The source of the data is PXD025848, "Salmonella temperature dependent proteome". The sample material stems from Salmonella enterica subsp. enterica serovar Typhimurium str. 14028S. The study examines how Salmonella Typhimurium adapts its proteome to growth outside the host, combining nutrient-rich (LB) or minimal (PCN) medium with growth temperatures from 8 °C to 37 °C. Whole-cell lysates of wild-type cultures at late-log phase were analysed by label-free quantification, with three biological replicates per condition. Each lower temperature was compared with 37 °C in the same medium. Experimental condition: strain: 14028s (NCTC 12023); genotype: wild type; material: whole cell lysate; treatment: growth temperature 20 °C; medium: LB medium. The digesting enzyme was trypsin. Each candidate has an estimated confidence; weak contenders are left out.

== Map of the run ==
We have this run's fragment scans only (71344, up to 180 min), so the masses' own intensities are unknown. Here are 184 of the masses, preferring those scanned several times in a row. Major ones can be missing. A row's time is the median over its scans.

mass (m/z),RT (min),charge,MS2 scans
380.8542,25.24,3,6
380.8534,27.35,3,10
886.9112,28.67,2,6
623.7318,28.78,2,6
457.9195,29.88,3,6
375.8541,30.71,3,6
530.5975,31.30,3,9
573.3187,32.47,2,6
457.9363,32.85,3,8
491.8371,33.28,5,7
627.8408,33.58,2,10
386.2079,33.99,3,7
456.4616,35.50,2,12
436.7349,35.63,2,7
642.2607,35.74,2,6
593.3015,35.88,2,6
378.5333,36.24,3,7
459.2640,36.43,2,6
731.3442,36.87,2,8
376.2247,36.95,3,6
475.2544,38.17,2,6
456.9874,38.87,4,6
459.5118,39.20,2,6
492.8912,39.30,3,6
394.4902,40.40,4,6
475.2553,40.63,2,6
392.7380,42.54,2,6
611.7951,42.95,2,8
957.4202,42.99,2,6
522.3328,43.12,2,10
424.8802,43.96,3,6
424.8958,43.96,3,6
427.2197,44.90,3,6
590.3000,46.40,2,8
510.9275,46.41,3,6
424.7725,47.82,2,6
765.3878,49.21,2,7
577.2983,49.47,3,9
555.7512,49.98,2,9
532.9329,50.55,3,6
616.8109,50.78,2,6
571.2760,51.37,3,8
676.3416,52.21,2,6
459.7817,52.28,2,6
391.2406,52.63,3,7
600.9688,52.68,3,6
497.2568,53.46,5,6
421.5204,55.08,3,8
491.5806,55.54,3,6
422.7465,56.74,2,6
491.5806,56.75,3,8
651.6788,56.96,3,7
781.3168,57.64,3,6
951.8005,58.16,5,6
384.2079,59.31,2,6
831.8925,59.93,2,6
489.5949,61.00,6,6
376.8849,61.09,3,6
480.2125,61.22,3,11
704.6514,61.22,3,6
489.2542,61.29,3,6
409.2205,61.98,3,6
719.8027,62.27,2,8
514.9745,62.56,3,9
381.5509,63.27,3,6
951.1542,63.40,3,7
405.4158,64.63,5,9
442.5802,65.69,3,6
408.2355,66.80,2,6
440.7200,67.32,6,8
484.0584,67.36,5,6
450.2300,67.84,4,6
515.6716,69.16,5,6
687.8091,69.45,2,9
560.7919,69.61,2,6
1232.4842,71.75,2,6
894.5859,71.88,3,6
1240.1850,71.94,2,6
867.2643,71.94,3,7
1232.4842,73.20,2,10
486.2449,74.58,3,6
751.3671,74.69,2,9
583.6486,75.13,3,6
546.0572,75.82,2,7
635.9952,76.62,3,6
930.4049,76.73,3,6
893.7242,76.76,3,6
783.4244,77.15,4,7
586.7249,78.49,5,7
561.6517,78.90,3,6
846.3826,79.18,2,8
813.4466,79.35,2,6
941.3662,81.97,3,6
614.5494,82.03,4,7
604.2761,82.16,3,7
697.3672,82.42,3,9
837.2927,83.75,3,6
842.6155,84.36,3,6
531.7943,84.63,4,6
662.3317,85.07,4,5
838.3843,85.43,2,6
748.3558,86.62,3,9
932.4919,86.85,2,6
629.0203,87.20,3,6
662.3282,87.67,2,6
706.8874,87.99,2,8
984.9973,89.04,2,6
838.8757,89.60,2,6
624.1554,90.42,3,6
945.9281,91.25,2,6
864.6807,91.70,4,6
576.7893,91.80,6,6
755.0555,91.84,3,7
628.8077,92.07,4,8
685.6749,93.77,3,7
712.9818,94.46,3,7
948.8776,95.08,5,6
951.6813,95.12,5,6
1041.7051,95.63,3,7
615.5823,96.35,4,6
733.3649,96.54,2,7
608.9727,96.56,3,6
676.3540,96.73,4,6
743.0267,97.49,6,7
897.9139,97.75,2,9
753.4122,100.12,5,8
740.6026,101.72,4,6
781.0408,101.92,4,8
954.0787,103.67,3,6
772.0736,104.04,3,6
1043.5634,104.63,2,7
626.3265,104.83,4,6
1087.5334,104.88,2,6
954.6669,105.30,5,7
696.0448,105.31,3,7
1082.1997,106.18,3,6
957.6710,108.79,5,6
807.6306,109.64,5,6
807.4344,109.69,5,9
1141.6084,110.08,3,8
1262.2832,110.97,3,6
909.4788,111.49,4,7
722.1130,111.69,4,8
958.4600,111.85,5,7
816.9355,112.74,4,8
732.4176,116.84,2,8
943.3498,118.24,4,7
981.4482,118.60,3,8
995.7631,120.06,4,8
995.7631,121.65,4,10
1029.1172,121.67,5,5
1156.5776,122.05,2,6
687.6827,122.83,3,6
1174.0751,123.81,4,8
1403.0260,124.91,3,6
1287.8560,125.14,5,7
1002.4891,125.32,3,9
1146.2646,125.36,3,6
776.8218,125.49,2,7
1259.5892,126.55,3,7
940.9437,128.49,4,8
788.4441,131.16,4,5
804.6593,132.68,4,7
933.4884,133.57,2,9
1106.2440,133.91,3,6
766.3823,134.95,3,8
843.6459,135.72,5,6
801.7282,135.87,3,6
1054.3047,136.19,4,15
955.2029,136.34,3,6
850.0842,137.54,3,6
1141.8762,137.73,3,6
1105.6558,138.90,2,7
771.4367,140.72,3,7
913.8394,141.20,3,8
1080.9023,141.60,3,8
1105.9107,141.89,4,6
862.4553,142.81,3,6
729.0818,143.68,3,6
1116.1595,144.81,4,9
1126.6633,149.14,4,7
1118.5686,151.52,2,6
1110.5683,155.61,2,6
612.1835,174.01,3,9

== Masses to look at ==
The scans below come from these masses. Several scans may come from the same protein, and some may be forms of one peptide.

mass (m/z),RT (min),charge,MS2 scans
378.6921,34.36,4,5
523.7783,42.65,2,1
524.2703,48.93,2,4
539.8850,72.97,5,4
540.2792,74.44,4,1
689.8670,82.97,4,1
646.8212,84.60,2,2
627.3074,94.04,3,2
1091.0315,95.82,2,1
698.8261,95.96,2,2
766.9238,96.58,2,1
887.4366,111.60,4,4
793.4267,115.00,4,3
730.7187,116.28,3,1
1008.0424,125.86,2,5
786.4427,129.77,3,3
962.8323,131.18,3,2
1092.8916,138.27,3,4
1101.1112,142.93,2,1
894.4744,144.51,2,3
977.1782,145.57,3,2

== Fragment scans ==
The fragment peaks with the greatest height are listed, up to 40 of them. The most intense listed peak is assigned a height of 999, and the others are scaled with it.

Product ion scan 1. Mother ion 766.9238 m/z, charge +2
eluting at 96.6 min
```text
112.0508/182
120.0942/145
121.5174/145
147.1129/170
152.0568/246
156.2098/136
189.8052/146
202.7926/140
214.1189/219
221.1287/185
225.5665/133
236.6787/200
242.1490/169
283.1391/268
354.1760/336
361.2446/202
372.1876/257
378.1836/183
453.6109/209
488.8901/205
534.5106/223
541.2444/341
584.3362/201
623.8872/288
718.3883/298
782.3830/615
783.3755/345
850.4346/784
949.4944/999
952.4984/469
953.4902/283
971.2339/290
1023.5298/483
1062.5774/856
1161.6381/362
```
Assignment: VNSAVLVSGDVMTLK
Reliability: confident
Assigned peaks: 147.1129 [y(1)], 214.1189 [b(2)], 283.1391 [b(3)-H2O], 354.1760 [b(4)-H2O], 361.2446 [y(3)], 372.1876 [b(4)], 584.3362 [b(6)], 850.4346 [y(8)], 949.4944 [y(9)], 1062.5774 [y(10)]
Apparently also in the isolation window: GAQSLSADNMNNAAGILQYC[+57.0215]AK (3+), giving 378.1836 [y(3)], 541.2444 [y(4)], 782.3830 [y(6)], 1023.5298 [y(9)]

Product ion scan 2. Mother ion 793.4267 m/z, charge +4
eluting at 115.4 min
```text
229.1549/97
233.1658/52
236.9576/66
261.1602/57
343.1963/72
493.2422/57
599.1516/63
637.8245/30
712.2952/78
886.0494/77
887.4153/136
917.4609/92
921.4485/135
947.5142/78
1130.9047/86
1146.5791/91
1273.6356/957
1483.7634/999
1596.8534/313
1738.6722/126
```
Assignment: FINTMSQVPTITQLLPLPASEDDDLKRK
Reliability: possible
Assigned peaks: 233.1658 [a(2)], 261.1602 [b(2)], 343.1963 [int ITQ], 921.4485 [b(8)], 1273.6356 [y(11)], 1483.7634 [y(13)], 1596.8534 [y(14)]

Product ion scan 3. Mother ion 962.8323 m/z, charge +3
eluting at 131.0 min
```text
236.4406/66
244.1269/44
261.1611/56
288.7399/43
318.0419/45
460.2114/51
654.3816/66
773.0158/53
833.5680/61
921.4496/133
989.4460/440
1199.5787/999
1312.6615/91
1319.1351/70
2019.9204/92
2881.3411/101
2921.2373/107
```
Assignment: FINTMSQVPTITQLLPLPASEDDDLK
Reliability: possible
Assigned peaks: 261.1611 [b(2)], 654.3816 [int PTITQL], 921.4496 [b(8)], 989.4460 [y(9)], 1199.5787 [y(11)], 1312.6615 [y(12)]

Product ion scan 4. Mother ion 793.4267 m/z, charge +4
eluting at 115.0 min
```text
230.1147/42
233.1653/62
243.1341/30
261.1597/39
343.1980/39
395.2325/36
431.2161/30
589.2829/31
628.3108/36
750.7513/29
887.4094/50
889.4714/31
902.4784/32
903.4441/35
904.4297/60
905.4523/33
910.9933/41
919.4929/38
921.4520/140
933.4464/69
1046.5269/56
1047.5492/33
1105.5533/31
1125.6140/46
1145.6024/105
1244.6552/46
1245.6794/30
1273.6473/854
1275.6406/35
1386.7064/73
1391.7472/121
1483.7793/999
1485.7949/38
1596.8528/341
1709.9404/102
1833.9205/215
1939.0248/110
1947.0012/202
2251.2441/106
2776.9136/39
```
Assignment: FINTMSQVPTITQLLPLPASEDDDLKRK
Reliability: probable
Assigned peaks: 230.1147 [int TQ], 233.1653 [a(2)], 261.1597 [b(2)], 343.1980 [int ITQ], 589.2829 [b(5)-H2O], 628.3108 [y(11)-H2O 2+], 750.7513 [y(20) 3+], 889.4714 [y(7)], 903.4441 [b(8)-H2O], 904.4297 [b(8)-NH3], 910.9933 [y(16)-NH3 2+], 919.4929 [y(16) 2+], 921.4520 [b(8)], 1105.5533 [y(9)], 1125.6140 [y(20) 2+], 1273.6473 [y(11)], 1386.7064 [y(12)], 1483.7793 [y(13)], 1596.8528 [y(14)], 1709.9404 [y(15)], 1939.0248 [y(17)]

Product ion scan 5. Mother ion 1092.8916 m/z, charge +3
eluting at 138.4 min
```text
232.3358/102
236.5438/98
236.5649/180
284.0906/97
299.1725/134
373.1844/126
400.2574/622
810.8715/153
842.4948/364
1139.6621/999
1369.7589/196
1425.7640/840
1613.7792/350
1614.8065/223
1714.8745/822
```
Assignment: GVSFFNSVGGNVVAQVTGMGDNPSLSELIGPVK
Reliability: possible
Assigned peaks: 299.1725 [int VAQ], 373.1844 [b(4)-H2O], 400.2574 [y(4)], 842.4948 [y(8)], 1139.6621 [y(11)], 1425.7640 [y(14)], 1714.8745 [y(17)]

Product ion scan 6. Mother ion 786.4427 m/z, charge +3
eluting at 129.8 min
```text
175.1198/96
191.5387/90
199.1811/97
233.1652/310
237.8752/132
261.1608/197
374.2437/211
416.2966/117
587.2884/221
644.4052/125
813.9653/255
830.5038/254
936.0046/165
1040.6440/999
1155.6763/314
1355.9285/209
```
Assignment: FILLDEPFAGVDPISVIDIKR
Reliability: confident
Assigned peaks: 175.1198 [y(1)], 233.1652 [a(2)], 261.1608 [b(2)], 374.2437 [b(3)], 416.2966 [y(3)], 644.4052 [y(5)], 813.9653 [y(15) 2+], 830.5038 [y(7)], 936.0046 [y(17) 2+], 1040.6440 [y(9)], 1155.6763 [y(10)]

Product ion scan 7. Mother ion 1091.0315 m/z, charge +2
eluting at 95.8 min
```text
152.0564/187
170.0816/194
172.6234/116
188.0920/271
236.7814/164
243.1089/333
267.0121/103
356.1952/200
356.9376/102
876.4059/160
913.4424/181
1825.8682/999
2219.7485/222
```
Assignment: NQIPC[+57.0215]LNSTNYSVEEIATK
Reliability: possible
Assigned peaks: 243.1089 [b(2)], 356.1952 [b(3)], 913.4424 [y(16) 2+], 1825.8682 [y(16)]

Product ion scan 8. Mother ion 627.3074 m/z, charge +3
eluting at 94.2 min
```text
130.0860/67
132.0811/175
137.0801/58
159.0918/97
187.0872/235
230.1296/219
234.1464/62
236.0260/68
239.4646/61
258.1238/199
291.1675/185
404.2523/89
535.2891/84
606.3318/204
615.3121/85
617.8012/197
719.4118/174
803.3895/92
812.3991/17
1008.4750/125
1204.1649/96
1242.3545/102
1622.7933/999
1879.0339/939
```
Assignment: AWSDKGVQC[+57.0215]ELAMIGSK
Reliability: confident
Assigned peaks: 130.0860 [y(1)-NH3], 137.0801 [y(3)-H2O 2+], 159.0918 [immonium W], 230.1296 [a(2)], 234.1464 [y(2)], 258.1238 [b(2)], 291.1675 [y(3)], 404.2523 [y(4)], 535.2891 [y(5)], 606.3318 [y(6)], 719.4118 [y(7)], 803.3895 [y(15)-NH3 2+], 1008.4750 [y(9)], 1622.7933 [y(15)]

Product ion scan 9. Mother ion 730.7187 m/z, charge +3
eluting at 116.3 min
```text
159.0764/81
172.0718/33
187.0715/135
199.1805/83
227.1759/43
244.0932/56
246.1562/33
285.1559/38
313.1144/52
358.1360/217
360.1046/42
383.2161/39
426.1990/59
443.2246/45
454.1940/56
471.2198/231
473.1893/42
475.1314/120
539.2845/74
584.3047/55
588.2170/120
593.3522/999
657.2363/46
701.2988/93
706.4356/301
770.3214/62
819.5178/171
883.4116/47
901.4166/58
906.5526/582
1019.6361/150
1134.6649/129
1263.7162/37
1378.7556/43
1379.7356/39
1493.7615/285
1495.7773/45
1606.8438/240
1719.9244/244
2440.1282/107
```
Assignment: DAGNIIIDDEDISLLPLHAR
Reliability: confident
Assigned peaks: 159.0764 [a(2)], 172.0718 [int GN], 187.0715 [b(2)], 199.1805 [int II-CO], 227.1759 [int II], 244.0932 [b(3)], 246.1562 [y(2)], 285.1559 [int GNI], 358.1360 [b(4)], 360.1046 [int DDE], 383.2161 [y(3)], 443.2246 [a(5)], 454.1940 [b(5)-NH3], 471.2198 [b(5)], 473.1893 [int IDDE], 475.1314 [int DDED], 584.3047 [b(6)], 593.3522 [y(5)], 706.4356 [y(6)], 819.5178 [y(7)], 906.5526 [y(8)], 1019.6361 [y(9)], 1134.6649 [y(10)], 1263.7162 [y(11)], 1493.7615 [y(13)], 1606.8438 [y(14)], 1719.9244 [y(15)]

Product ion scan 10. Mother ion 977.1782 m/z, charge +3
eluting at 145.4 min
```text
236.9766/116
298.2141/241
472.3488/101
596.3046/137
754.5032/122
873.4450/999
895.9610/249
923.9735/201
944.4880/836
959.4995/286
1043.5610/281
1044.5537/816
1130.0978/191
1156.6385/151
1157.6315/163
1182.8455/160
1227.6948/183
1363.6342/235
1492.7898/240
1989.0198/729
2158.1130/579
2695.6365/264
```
Assignment: AIILQSEGFC[+57.0215]QDIVQALVAPLQQEMK
Reliability: possible
Assigned peaks: 298.2141 [b(3)], 596.3046 [int PLQQE], 873.4450 [y(7)], 944.4880 [y(8)], 1043.5610 [y(9)], 1156.6385 [y(10)], 1227.6948 [y(11)]

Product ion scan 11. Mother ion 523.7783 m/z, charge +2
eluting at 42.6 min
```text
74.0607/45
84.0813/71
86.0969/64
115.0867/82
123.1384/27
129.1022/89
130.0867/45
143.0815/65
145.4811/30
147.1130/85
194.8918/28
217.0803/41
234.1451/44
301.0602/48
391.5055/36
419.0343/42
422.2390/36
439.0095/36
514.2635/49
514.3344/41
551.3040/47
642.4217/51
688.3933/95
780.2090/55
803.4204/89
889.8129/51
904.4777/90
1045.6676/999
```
Assignment: AATDNGGSLIK
Reliability: probable
Assigned peaks: 74.0607 [immonium T], 84.0813 [immonium K-NH3], 86.0969 [immonium L/I], 115.0867 [a(2)], 129.1022 [y(1)-H2O], 130.0867 [y(1)-NH3], 143.0815 [b(2)], 147.1130 [y(1)], 688.3933 [y(7)], 803.4204 [y(8)], 904.4777 [y(9)]

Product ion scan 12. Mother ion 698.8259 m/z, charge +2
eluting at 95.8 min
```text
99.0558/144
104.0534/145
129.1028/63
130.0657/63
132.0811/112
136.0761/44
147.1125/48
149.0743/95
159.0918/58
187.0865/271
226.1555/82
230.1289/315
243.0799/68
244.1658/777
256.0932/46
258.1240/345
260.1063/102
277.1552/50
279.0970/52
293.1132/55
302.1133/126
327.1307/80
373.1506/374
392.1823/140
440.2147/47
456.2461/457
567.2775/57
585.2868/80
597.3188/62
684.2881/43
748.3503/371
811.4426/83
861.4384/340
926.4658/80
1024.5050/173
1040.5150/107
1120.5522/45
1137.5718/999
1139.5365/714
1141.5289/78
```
Assignment: AWDYLYEPDPK
Reliability: confident
Assigned peaks: 129.1028 [y(1)-H2O], 136.0761 [immonium Y], 147.1125 [y(1)], 159.0918 [immonium W], 226.1555 [y(2)-H2O], 230.1289 [a(2)], 244.1658 [y(2)], 258.1240 [b(2)], 277.1552 [int YL], 279.0970 [int DY], 293.1132 [int YE], 302.1133 [int WD], 373.1506 [b(3)], 392.1823 [int DYL], 456.2461 [y(4)], 567.2775 [y(5)-H2O], 585.2868 [y(5)], 748.3503 [y(6)], 861.4384 [y(7)], 1024.5050 [y(8)], 1139.5365 [y(9)]
Apparently also in the isolation window: MQPNDITFFQR (2+), giving 260.1063 [b(2)], 597.3188 [y(4)], 811.4426 [y(6)], 1040.5150 [y(8)], 1137.5718 [y(9)]

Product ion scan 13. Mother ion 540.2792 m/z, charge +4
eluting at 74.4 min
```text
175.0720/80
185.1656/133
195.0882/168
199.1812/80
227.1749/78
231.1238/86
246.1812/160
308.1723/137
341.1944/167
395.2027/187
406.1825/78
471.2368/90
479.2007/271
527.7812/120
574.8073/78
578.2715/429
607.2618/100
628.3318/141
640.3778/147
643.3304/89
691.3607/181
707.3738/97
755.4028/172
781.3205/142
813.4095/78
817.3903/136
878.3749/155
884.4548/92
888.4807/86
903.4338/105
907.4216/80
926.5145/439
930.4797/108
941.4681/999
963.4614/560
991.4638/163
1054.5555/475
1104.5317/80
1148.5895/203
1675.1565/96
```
Assignment: SSSNPHGNPLIIGEDVTVGHK
Reliability: confident
Assigned peaks: 175.0720 [b(2)], 341.1944 [y(3)], 395.2027 [int TVGH], 406.1825 [int NPHG], 471.2368 [y(9) 2+], 527.7812 [y(10) 2+], 640.3778 [y(6)], 755.4028 [y(7)], 781.3205 [b(8)], 878.3749 [b(9)], 884.4548 [y(8)], 941.4681 [y(9)], 963.4614 [a(10)], 991.4638 [b(10)], 1054.5555 [y(10)], 1104.5317 [b(11)]

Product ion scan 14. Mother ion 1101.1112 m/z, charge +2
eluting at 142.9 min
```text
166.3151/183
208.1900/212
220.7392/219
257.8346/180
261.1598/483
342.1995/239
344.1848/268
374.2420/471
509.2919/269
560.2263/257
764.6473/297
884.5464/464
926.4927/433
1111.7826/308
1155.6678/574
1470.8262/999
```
Relative to scan 6, the neutral mass is about 156.10 Da lighter. Recurring here: that scan's b(2) and b(3). Moved by the same mass: scan 6's y(9) to 884.5464 (y(8) here).
Assignment: FILLDEPFAGVDPISVIDIK
Reliability: probable
Assigned peaks: 261.1598 [b(2)], 374.2420 [b(3)], 884.5464 [y(8)], 1155.6678 [y(11)], 1470.8262 [y(14)]

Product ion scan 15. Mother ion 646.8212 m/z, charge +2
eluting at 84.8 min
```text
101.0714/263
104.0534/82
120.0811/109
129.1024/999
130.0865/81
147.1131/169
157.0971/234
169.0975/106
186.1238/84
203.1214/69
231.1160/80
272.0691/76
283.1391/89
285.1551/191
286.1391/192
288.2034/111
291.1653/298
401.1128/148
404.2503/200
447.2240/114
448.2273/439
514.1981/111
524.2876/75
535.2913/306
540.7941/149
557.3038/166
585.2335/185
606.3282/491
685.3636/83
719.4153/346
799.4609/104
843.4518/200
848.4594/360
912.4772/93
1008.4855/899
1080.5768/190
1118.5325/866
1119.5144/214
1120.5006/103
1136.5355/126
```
Relative to scan 8, the neutral mass is about 587.27 Da lighter. The peaks in common include scan 8's y(3), y(4), y(5), y(6), y(7) and y(9).
Assignment: GVQC[+57.0215]ELAMIGSK
Reliability: confident
Assigned peaks: 101.0714 [immonium Q], 104.0534 [immonium M], 129.1024 [a(2)], 130.0865 [y(1)-NH3], 147.1131 [y(1)], 157.0971 [b(2)], 285.1551 [b(3)], 291.1653 [y(3)], 404.2503 [y(4)], 535.2913 [y(5)], 606.3282 [y(6)], 719.4153 [y(7)], 848.4594 [y(8)], 1008.4855 [y(9)], 1118.5325 [y(10)-H2O], 1119.5144 [y(10)-NH3], 1136.5355 [y(10)]

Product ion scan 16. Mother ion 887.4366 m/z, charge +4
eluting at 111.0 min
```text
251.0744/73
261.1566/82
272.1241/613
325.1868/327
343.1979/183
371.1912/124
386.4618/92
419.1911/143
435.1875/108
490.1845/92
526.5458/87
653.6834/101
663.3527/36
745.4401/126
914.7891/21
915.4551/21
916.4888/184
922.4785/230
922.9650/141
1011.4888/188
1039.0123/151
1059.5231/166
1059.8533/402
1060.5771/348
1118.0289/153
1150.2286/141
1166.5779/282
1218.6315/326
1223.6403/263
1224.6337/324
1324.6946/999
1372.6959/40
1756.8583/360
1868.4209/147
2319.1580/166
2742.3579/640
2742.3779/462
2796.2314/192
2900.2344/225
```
Assignment: VDGVFTADPAKDPSATMYDQLTYSEVLDKELK
Reliability: probable
Assigned peaks: 272.1241 [b(3)], 325.1868 [y(8) 3+], 343.1979 [a(4)], 371.1912 [b(4)], 419.1911 [int DGVF], 435.1875 [int FTAD], 745.4401 [y(6)], 914.7891 [y(24) 3+], 922.4785 [y(15) 2+], 1059.5231 [y(28) 3+], 1059.8533 [y(28) 3+ isotope], 1060.5771 [y(9)], 1223.6403 [y(10)], 1224.6337 [y(10) isotope], 1324.6946 [y(11)], 2742.3579 [y(24)]

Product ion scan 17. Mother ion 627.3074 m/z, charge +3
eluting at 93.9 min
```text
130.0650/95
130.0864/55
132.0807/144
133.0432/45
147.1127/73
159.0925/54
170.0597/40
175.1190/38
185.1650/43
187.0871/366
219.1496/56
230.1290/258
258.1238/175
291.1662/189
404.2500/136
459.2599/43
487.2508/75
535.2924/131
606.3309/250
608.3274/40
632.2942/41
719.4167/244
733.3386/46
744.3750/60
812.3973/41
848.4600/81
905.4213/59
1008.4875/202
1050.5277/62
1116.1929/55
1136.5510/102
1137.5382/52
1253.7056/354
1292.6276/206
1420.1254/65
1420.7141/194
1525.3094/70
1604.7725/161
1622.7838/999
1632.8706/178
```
Same precursor as scan 8 and at about the same time. Recurring here: scan 8's b(2), y(3), y(4), y(5), y(6), y(7), y(9) and y(15).
Assignment: AWSDKGVQC[+57.0215]ELAMIGSK
Reliability: confident
Assigned peaks: 130.0864 [y(1)-NH3], 133.0432 [immonium C(cam)], 147.1127 [y(1)], 159.0925 [immonium W], 230.1290 [a(2)], 258.1238 [b(2)], 291.1662 [y(3)], 404.2500 [y(4)], 535.2924 [y(5)], 606.3309 [y(6)], 719.4167 [y(7)], 744.3750 [b(7)], 848.4600 [y(8)], 1008.4875 [y(9)], 1136.5510 [y(10)], 1292.6276 [y(12)], 1420.7141 [y(13)], 1604.7725 [y(15)-H2O], 1622.7838 [y(15)]

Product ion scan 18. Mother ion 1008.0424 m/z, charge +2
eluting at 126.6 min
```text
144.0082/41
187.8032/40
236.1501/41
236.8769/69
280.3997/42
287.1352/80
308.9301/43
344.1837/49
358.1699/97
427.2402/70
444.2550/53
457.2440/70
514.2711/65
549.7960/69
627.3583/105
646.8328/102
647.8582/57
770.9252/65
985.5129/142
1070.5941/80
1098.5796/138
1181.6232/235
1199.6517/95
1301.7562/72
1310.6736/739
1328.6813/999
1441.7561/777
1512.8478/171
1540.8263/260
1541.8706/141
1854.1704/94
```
Assignment: ARQASITQELTEIVSGAAAV
Reliability: probable
Assigned peaks: 287.1352 [int QAS], 344.1837 [int ELT], 427.2402 [b(4)], 457.2440 [y(6)-H2O], 514.2711 [b(5)], 549.7960 [b(10) 2+], 627.3583 [b(6)], 770.9252 [b(14) 2+], 985.5129 [b(9)], 1070.5941 [a(10)], 1098.5796 [b(10)], 1181.6232 [b(11)-H2O], 1199.6517 [b(11)], 1310.6736 [b(12)-H2O], 1328.6813 [b(12)], 1441.7561 [b(13)], 1540.8263 [b(14)]

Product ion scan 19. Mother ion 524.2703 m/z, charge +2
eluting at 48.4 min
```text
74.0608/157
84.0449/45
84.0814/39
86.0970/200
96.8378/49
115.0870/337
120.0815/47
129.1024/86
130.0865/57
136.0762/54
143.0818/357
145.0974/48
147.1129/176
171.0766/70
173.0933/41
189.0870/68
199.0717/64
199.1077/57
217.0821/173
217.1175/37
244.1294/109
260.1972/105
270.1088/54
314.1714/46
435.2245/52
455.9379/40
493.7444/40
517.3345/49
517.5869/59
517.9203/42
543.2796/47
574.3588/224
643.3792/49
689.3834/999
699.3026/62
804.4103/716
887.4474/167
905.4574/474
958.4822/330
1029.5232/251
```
Relative to scan 11, the neutral mass is about 0.98 Da heavier. Shared peaks include that scan's b(2) and y(1). Shifted by that mass: that scan's y(7) to 689.3834, y(8) to 804.4103, y(9) to 905.4574.
Assignment: AATDN[+0.9840]GGSLIK
Reliability: confident
Assigned peaks: 74.0608 [immonium T], 84.0814 [immonium K-NH3], 86.0970 [immonium L/I], 115.0870 [a(2)], 129.1024 [y(1)-H2O], 130.0865 [y(1)-NH3], 143.0818 [b(2)], 145.0974 [int AT-CO], 147.1129 [y(1)], 173.0933 [int AT], 189.0870 [int TD-CO], 199.0717 [int TD-H2O], 217.0821 [int TD], 244.1294 [b(3)], 260.1972 [y(2)], 517.3345 [y(5)], 574.3588 [y(6)], 689.3834 [y(7)], 804.4103 [y(8)], 887.4474 [y(9)-H2O], 905.4574 [y(9)], 958.4822 [y(10)-H2O]

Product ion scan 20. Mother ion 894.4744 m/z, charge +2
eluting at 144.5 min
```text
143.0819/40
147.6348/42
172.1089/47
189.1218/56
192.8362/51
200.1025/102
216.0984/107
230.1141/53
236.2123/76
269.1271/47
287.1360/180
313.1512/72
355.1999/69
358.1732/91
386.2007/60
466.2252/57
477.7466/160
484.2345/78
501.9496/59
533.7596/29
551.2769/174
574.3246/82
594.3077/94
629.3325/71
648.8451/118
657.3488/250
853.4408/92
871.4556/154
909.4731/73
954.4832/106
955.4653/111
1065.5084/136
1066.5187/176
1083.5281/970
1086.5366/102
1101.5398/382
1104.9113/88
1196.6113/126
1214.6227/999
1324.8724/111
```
Against scan 18, the neutral mass is about 227.14 Da lighter. Shifted by that mass: scan 18's b(4) to 200.1025 (b(2) here), b(5) to 287.1360 (b(3) here), b(10) to 871.4556 (b(8) here), b(12) to 1101.5398 (b(10) here), b(13) to 1214.6227 (b(11) here).
Assignment: QASITQELTEIVSGAAAV
Reliability: probable
Assigned peaks: 143.0819 [int AA], 172.1089 [a(2)], 189.1218 [y(2)], 200.1025 [b(2)], 216.0984 [int SGA], 230.1141 [int TQ], 269.1271 [b(3)-H2O], 287.1360 [b(3)], 484.2345 [b(5)-NH3], 574.3246 [y(7)], 629.3325 [b(6)], 853.4408 [b(8)-H2O], 871.4556 [b(8)], 954.4832 [b(9)-H2O], 955.4653 [b(9)-NH3], 1083.5281 [b(10)-H2O], 1101.5398 [b(10)], 1196.6113 [b(11)-H2O], 1214.6227 [b(11)]

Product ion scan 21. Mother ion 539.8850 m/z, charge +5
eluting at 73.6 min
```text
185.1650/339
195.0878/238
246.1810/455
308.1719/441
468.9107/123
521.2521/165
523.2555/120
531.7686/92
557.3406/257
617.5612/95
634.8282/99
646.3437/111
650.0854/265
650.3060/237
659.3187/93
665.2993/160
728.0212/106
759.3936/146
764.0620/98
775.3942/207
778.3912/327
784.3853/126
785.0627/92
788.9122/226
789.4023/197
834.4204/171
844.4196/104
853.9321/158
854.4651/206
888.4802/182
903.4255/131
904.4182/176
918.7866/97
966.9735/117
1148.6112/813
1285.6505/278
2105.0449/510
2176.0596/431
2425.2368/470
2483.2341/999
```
Assignment: VIGHLAN[+0.9840]GNLEYKHPYLEERDVK
Reliability: possible
Competing matches: VIGHLANGNLEYKHPYLEERDVK picked at isotope +1 - unlikely; VIGHLANGN[+0.9840]LEYKHPYLEERDVK - unlikely
Assigned peaks, assuming the first: 185.1650 [a(2)], 195.0878 [int GH], 246.1810 [y(2)], 308.1719 [int IGH], 634.8282 [y(10)-NH3 2+], 646.3437 [y(5)], 775.3942 [y(6)], 788.9122 [y(12) 2+], 844.4196 [y(13)-H2O 2+], 888.4802 [y(7)], 1148.6112 [y(9)], 1285.6505 [y(10)], 2105.0449 [y(17)], 2176.0596 [y(18)], 2483.2341 [y(21)]

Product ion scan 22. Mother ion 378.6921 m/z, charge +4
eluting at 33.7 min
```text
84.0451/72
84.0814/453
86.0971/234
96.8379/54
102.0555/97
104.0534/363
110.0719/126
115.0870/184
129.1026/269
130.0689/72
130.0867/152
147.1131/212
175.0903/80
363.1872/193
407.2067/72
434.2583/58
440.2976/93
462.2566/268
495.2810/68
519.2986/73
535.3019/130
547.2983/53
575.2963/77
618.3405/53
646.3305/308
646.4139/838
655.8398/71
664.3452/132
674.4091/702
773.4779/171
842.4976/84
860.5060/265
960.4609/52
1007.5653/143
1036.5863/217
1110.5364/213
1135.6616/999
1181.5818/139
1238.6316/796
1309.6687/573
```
Assignment: MAASRPYAETMRK
Reliability: confident
Assigned peaks: 84.0451 [immonium E-H2O], 84.0814 [immonium K-NH3], 102.0555 [immonium E], 104.0534 [immonium M], 129.1026 [y(1)-H2O], 130.0867 [y(1)-NH3], 147.1131 [y(1)], 175.0903 [a(2)], 434.2583 [y(3)], 535.3019 [y(4)], 646.3305 [y(5)-H2O], 664.3452 [y(5)], 1238.6316 [y(10)], 1309.6687 [y(11)]

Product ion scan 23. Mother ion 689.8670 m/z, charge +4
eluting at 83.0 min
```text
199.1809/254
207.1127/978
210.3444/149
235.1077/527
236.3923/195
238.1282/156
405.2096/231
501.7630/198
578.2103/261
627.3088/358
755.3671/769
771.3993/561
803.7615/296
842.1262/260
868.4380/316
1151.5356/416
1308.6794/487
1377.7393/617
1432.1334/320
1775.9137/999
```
Assignment: AYIVSQGHLIAHGTPTEILQDEHVK
Reliability: probable
Assigned peaks: 207.1127 [a(2)], 235.1077 [b(2)], 627.3088 [y(5)], 755.3671 [y(6)], 803.7615 [y(22) 3+], 1308.6794 [y(11)], 1775.9137 [b(17)]

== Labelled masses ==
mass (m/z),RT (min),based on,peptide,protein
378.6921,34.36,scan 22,MAASRPYAETMRK,atpG
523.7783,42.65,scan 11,AATDNGGSLIK,atpG
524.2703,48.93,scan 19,AATDN[+0.9840]GGSLIK,atpG
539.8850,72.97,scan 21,VIGHLAN[+0.9840]GNLEYKHPYLEERDVK (only a guess),"atpG, if the peptide is right"
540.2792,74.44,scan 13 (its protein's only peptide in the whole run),SSSNPHGNPLIIGEDVTVGHK,yrdA (rests on one peptide)
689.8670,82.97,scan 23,AYIVSQGHLIAHGTPTEILQDEHVK,yhbG
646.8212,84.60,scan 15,GVQC[+57.0215]ELAMIGSK,atpG
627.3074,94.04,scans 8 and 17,AWSDKGVQC[+57.0215]ELAMIGSK,atpG
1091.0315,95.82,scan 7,NQIPC[+57.0215]LNSTNYSVEEIATK (uncertain),"ppsR, if the peptide is right"
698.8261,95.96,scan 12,AWDYLYEPDPK,atpG
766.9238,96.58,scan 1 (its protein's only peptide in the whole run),VNSAVLVSGDVMTLK,rfbI (rests on one peptide)
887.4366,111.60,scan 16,VDGVFTADPAKDPSATMYDQLTYSEVLDKELK,pyrH
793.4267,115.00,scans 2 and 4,FINTMSQVPTITQLLPLPASEDDDLKRK,atpG
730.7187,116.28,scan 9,DAGNIIIDDEDISLLPLHAR,yhbG
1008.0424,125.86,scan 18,ARQASITQELTEIVSGAAAV,atpG
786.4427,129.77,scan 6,FILLDEPFAGVDPISVIDIKR,yhbG
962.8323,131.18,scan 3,FINTMSQVPTITQLLPLPASEDDDLK (uncertain),"atpG, if the peptide is right"
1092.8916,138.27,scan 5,GVSFFNSVGGNVVAQVTGMGDNPSLSELIGPVK (uncertain),"atpG, if the peptide is right"
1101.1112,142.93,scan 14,FILLDEPFAGVDPISVIDIK,yhbG
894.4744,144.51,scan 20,QASITQELTEIVSGAAAV,atpG
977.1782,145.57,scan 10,AIILQSEGFC[+57.0215]QDIVQALVAPLQQEMK (uncertain),"ppsR, if the peptide is right"

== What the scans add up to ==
- Scans 4, 8, 11, 12, 15, 17, 18, 19, 20 and 22: 8 peptides of ATP synthase gamma chain (atpG, Q8ZKW8). These scans cover residues 39-51, 105-121, 175-213, 249-259 and 268-287 of its 287 residues. Scans 2, 3, 5 and 21 may belong here too.
- Scans 6, 9, 14 and 23: 4 peptides of Lipopolysaccharide export system ATP-binding protein LptB (yhbG, A0A0F6B7A6). These scans cover residues 56-75, 158-178 and 207-231 of its 241 residues.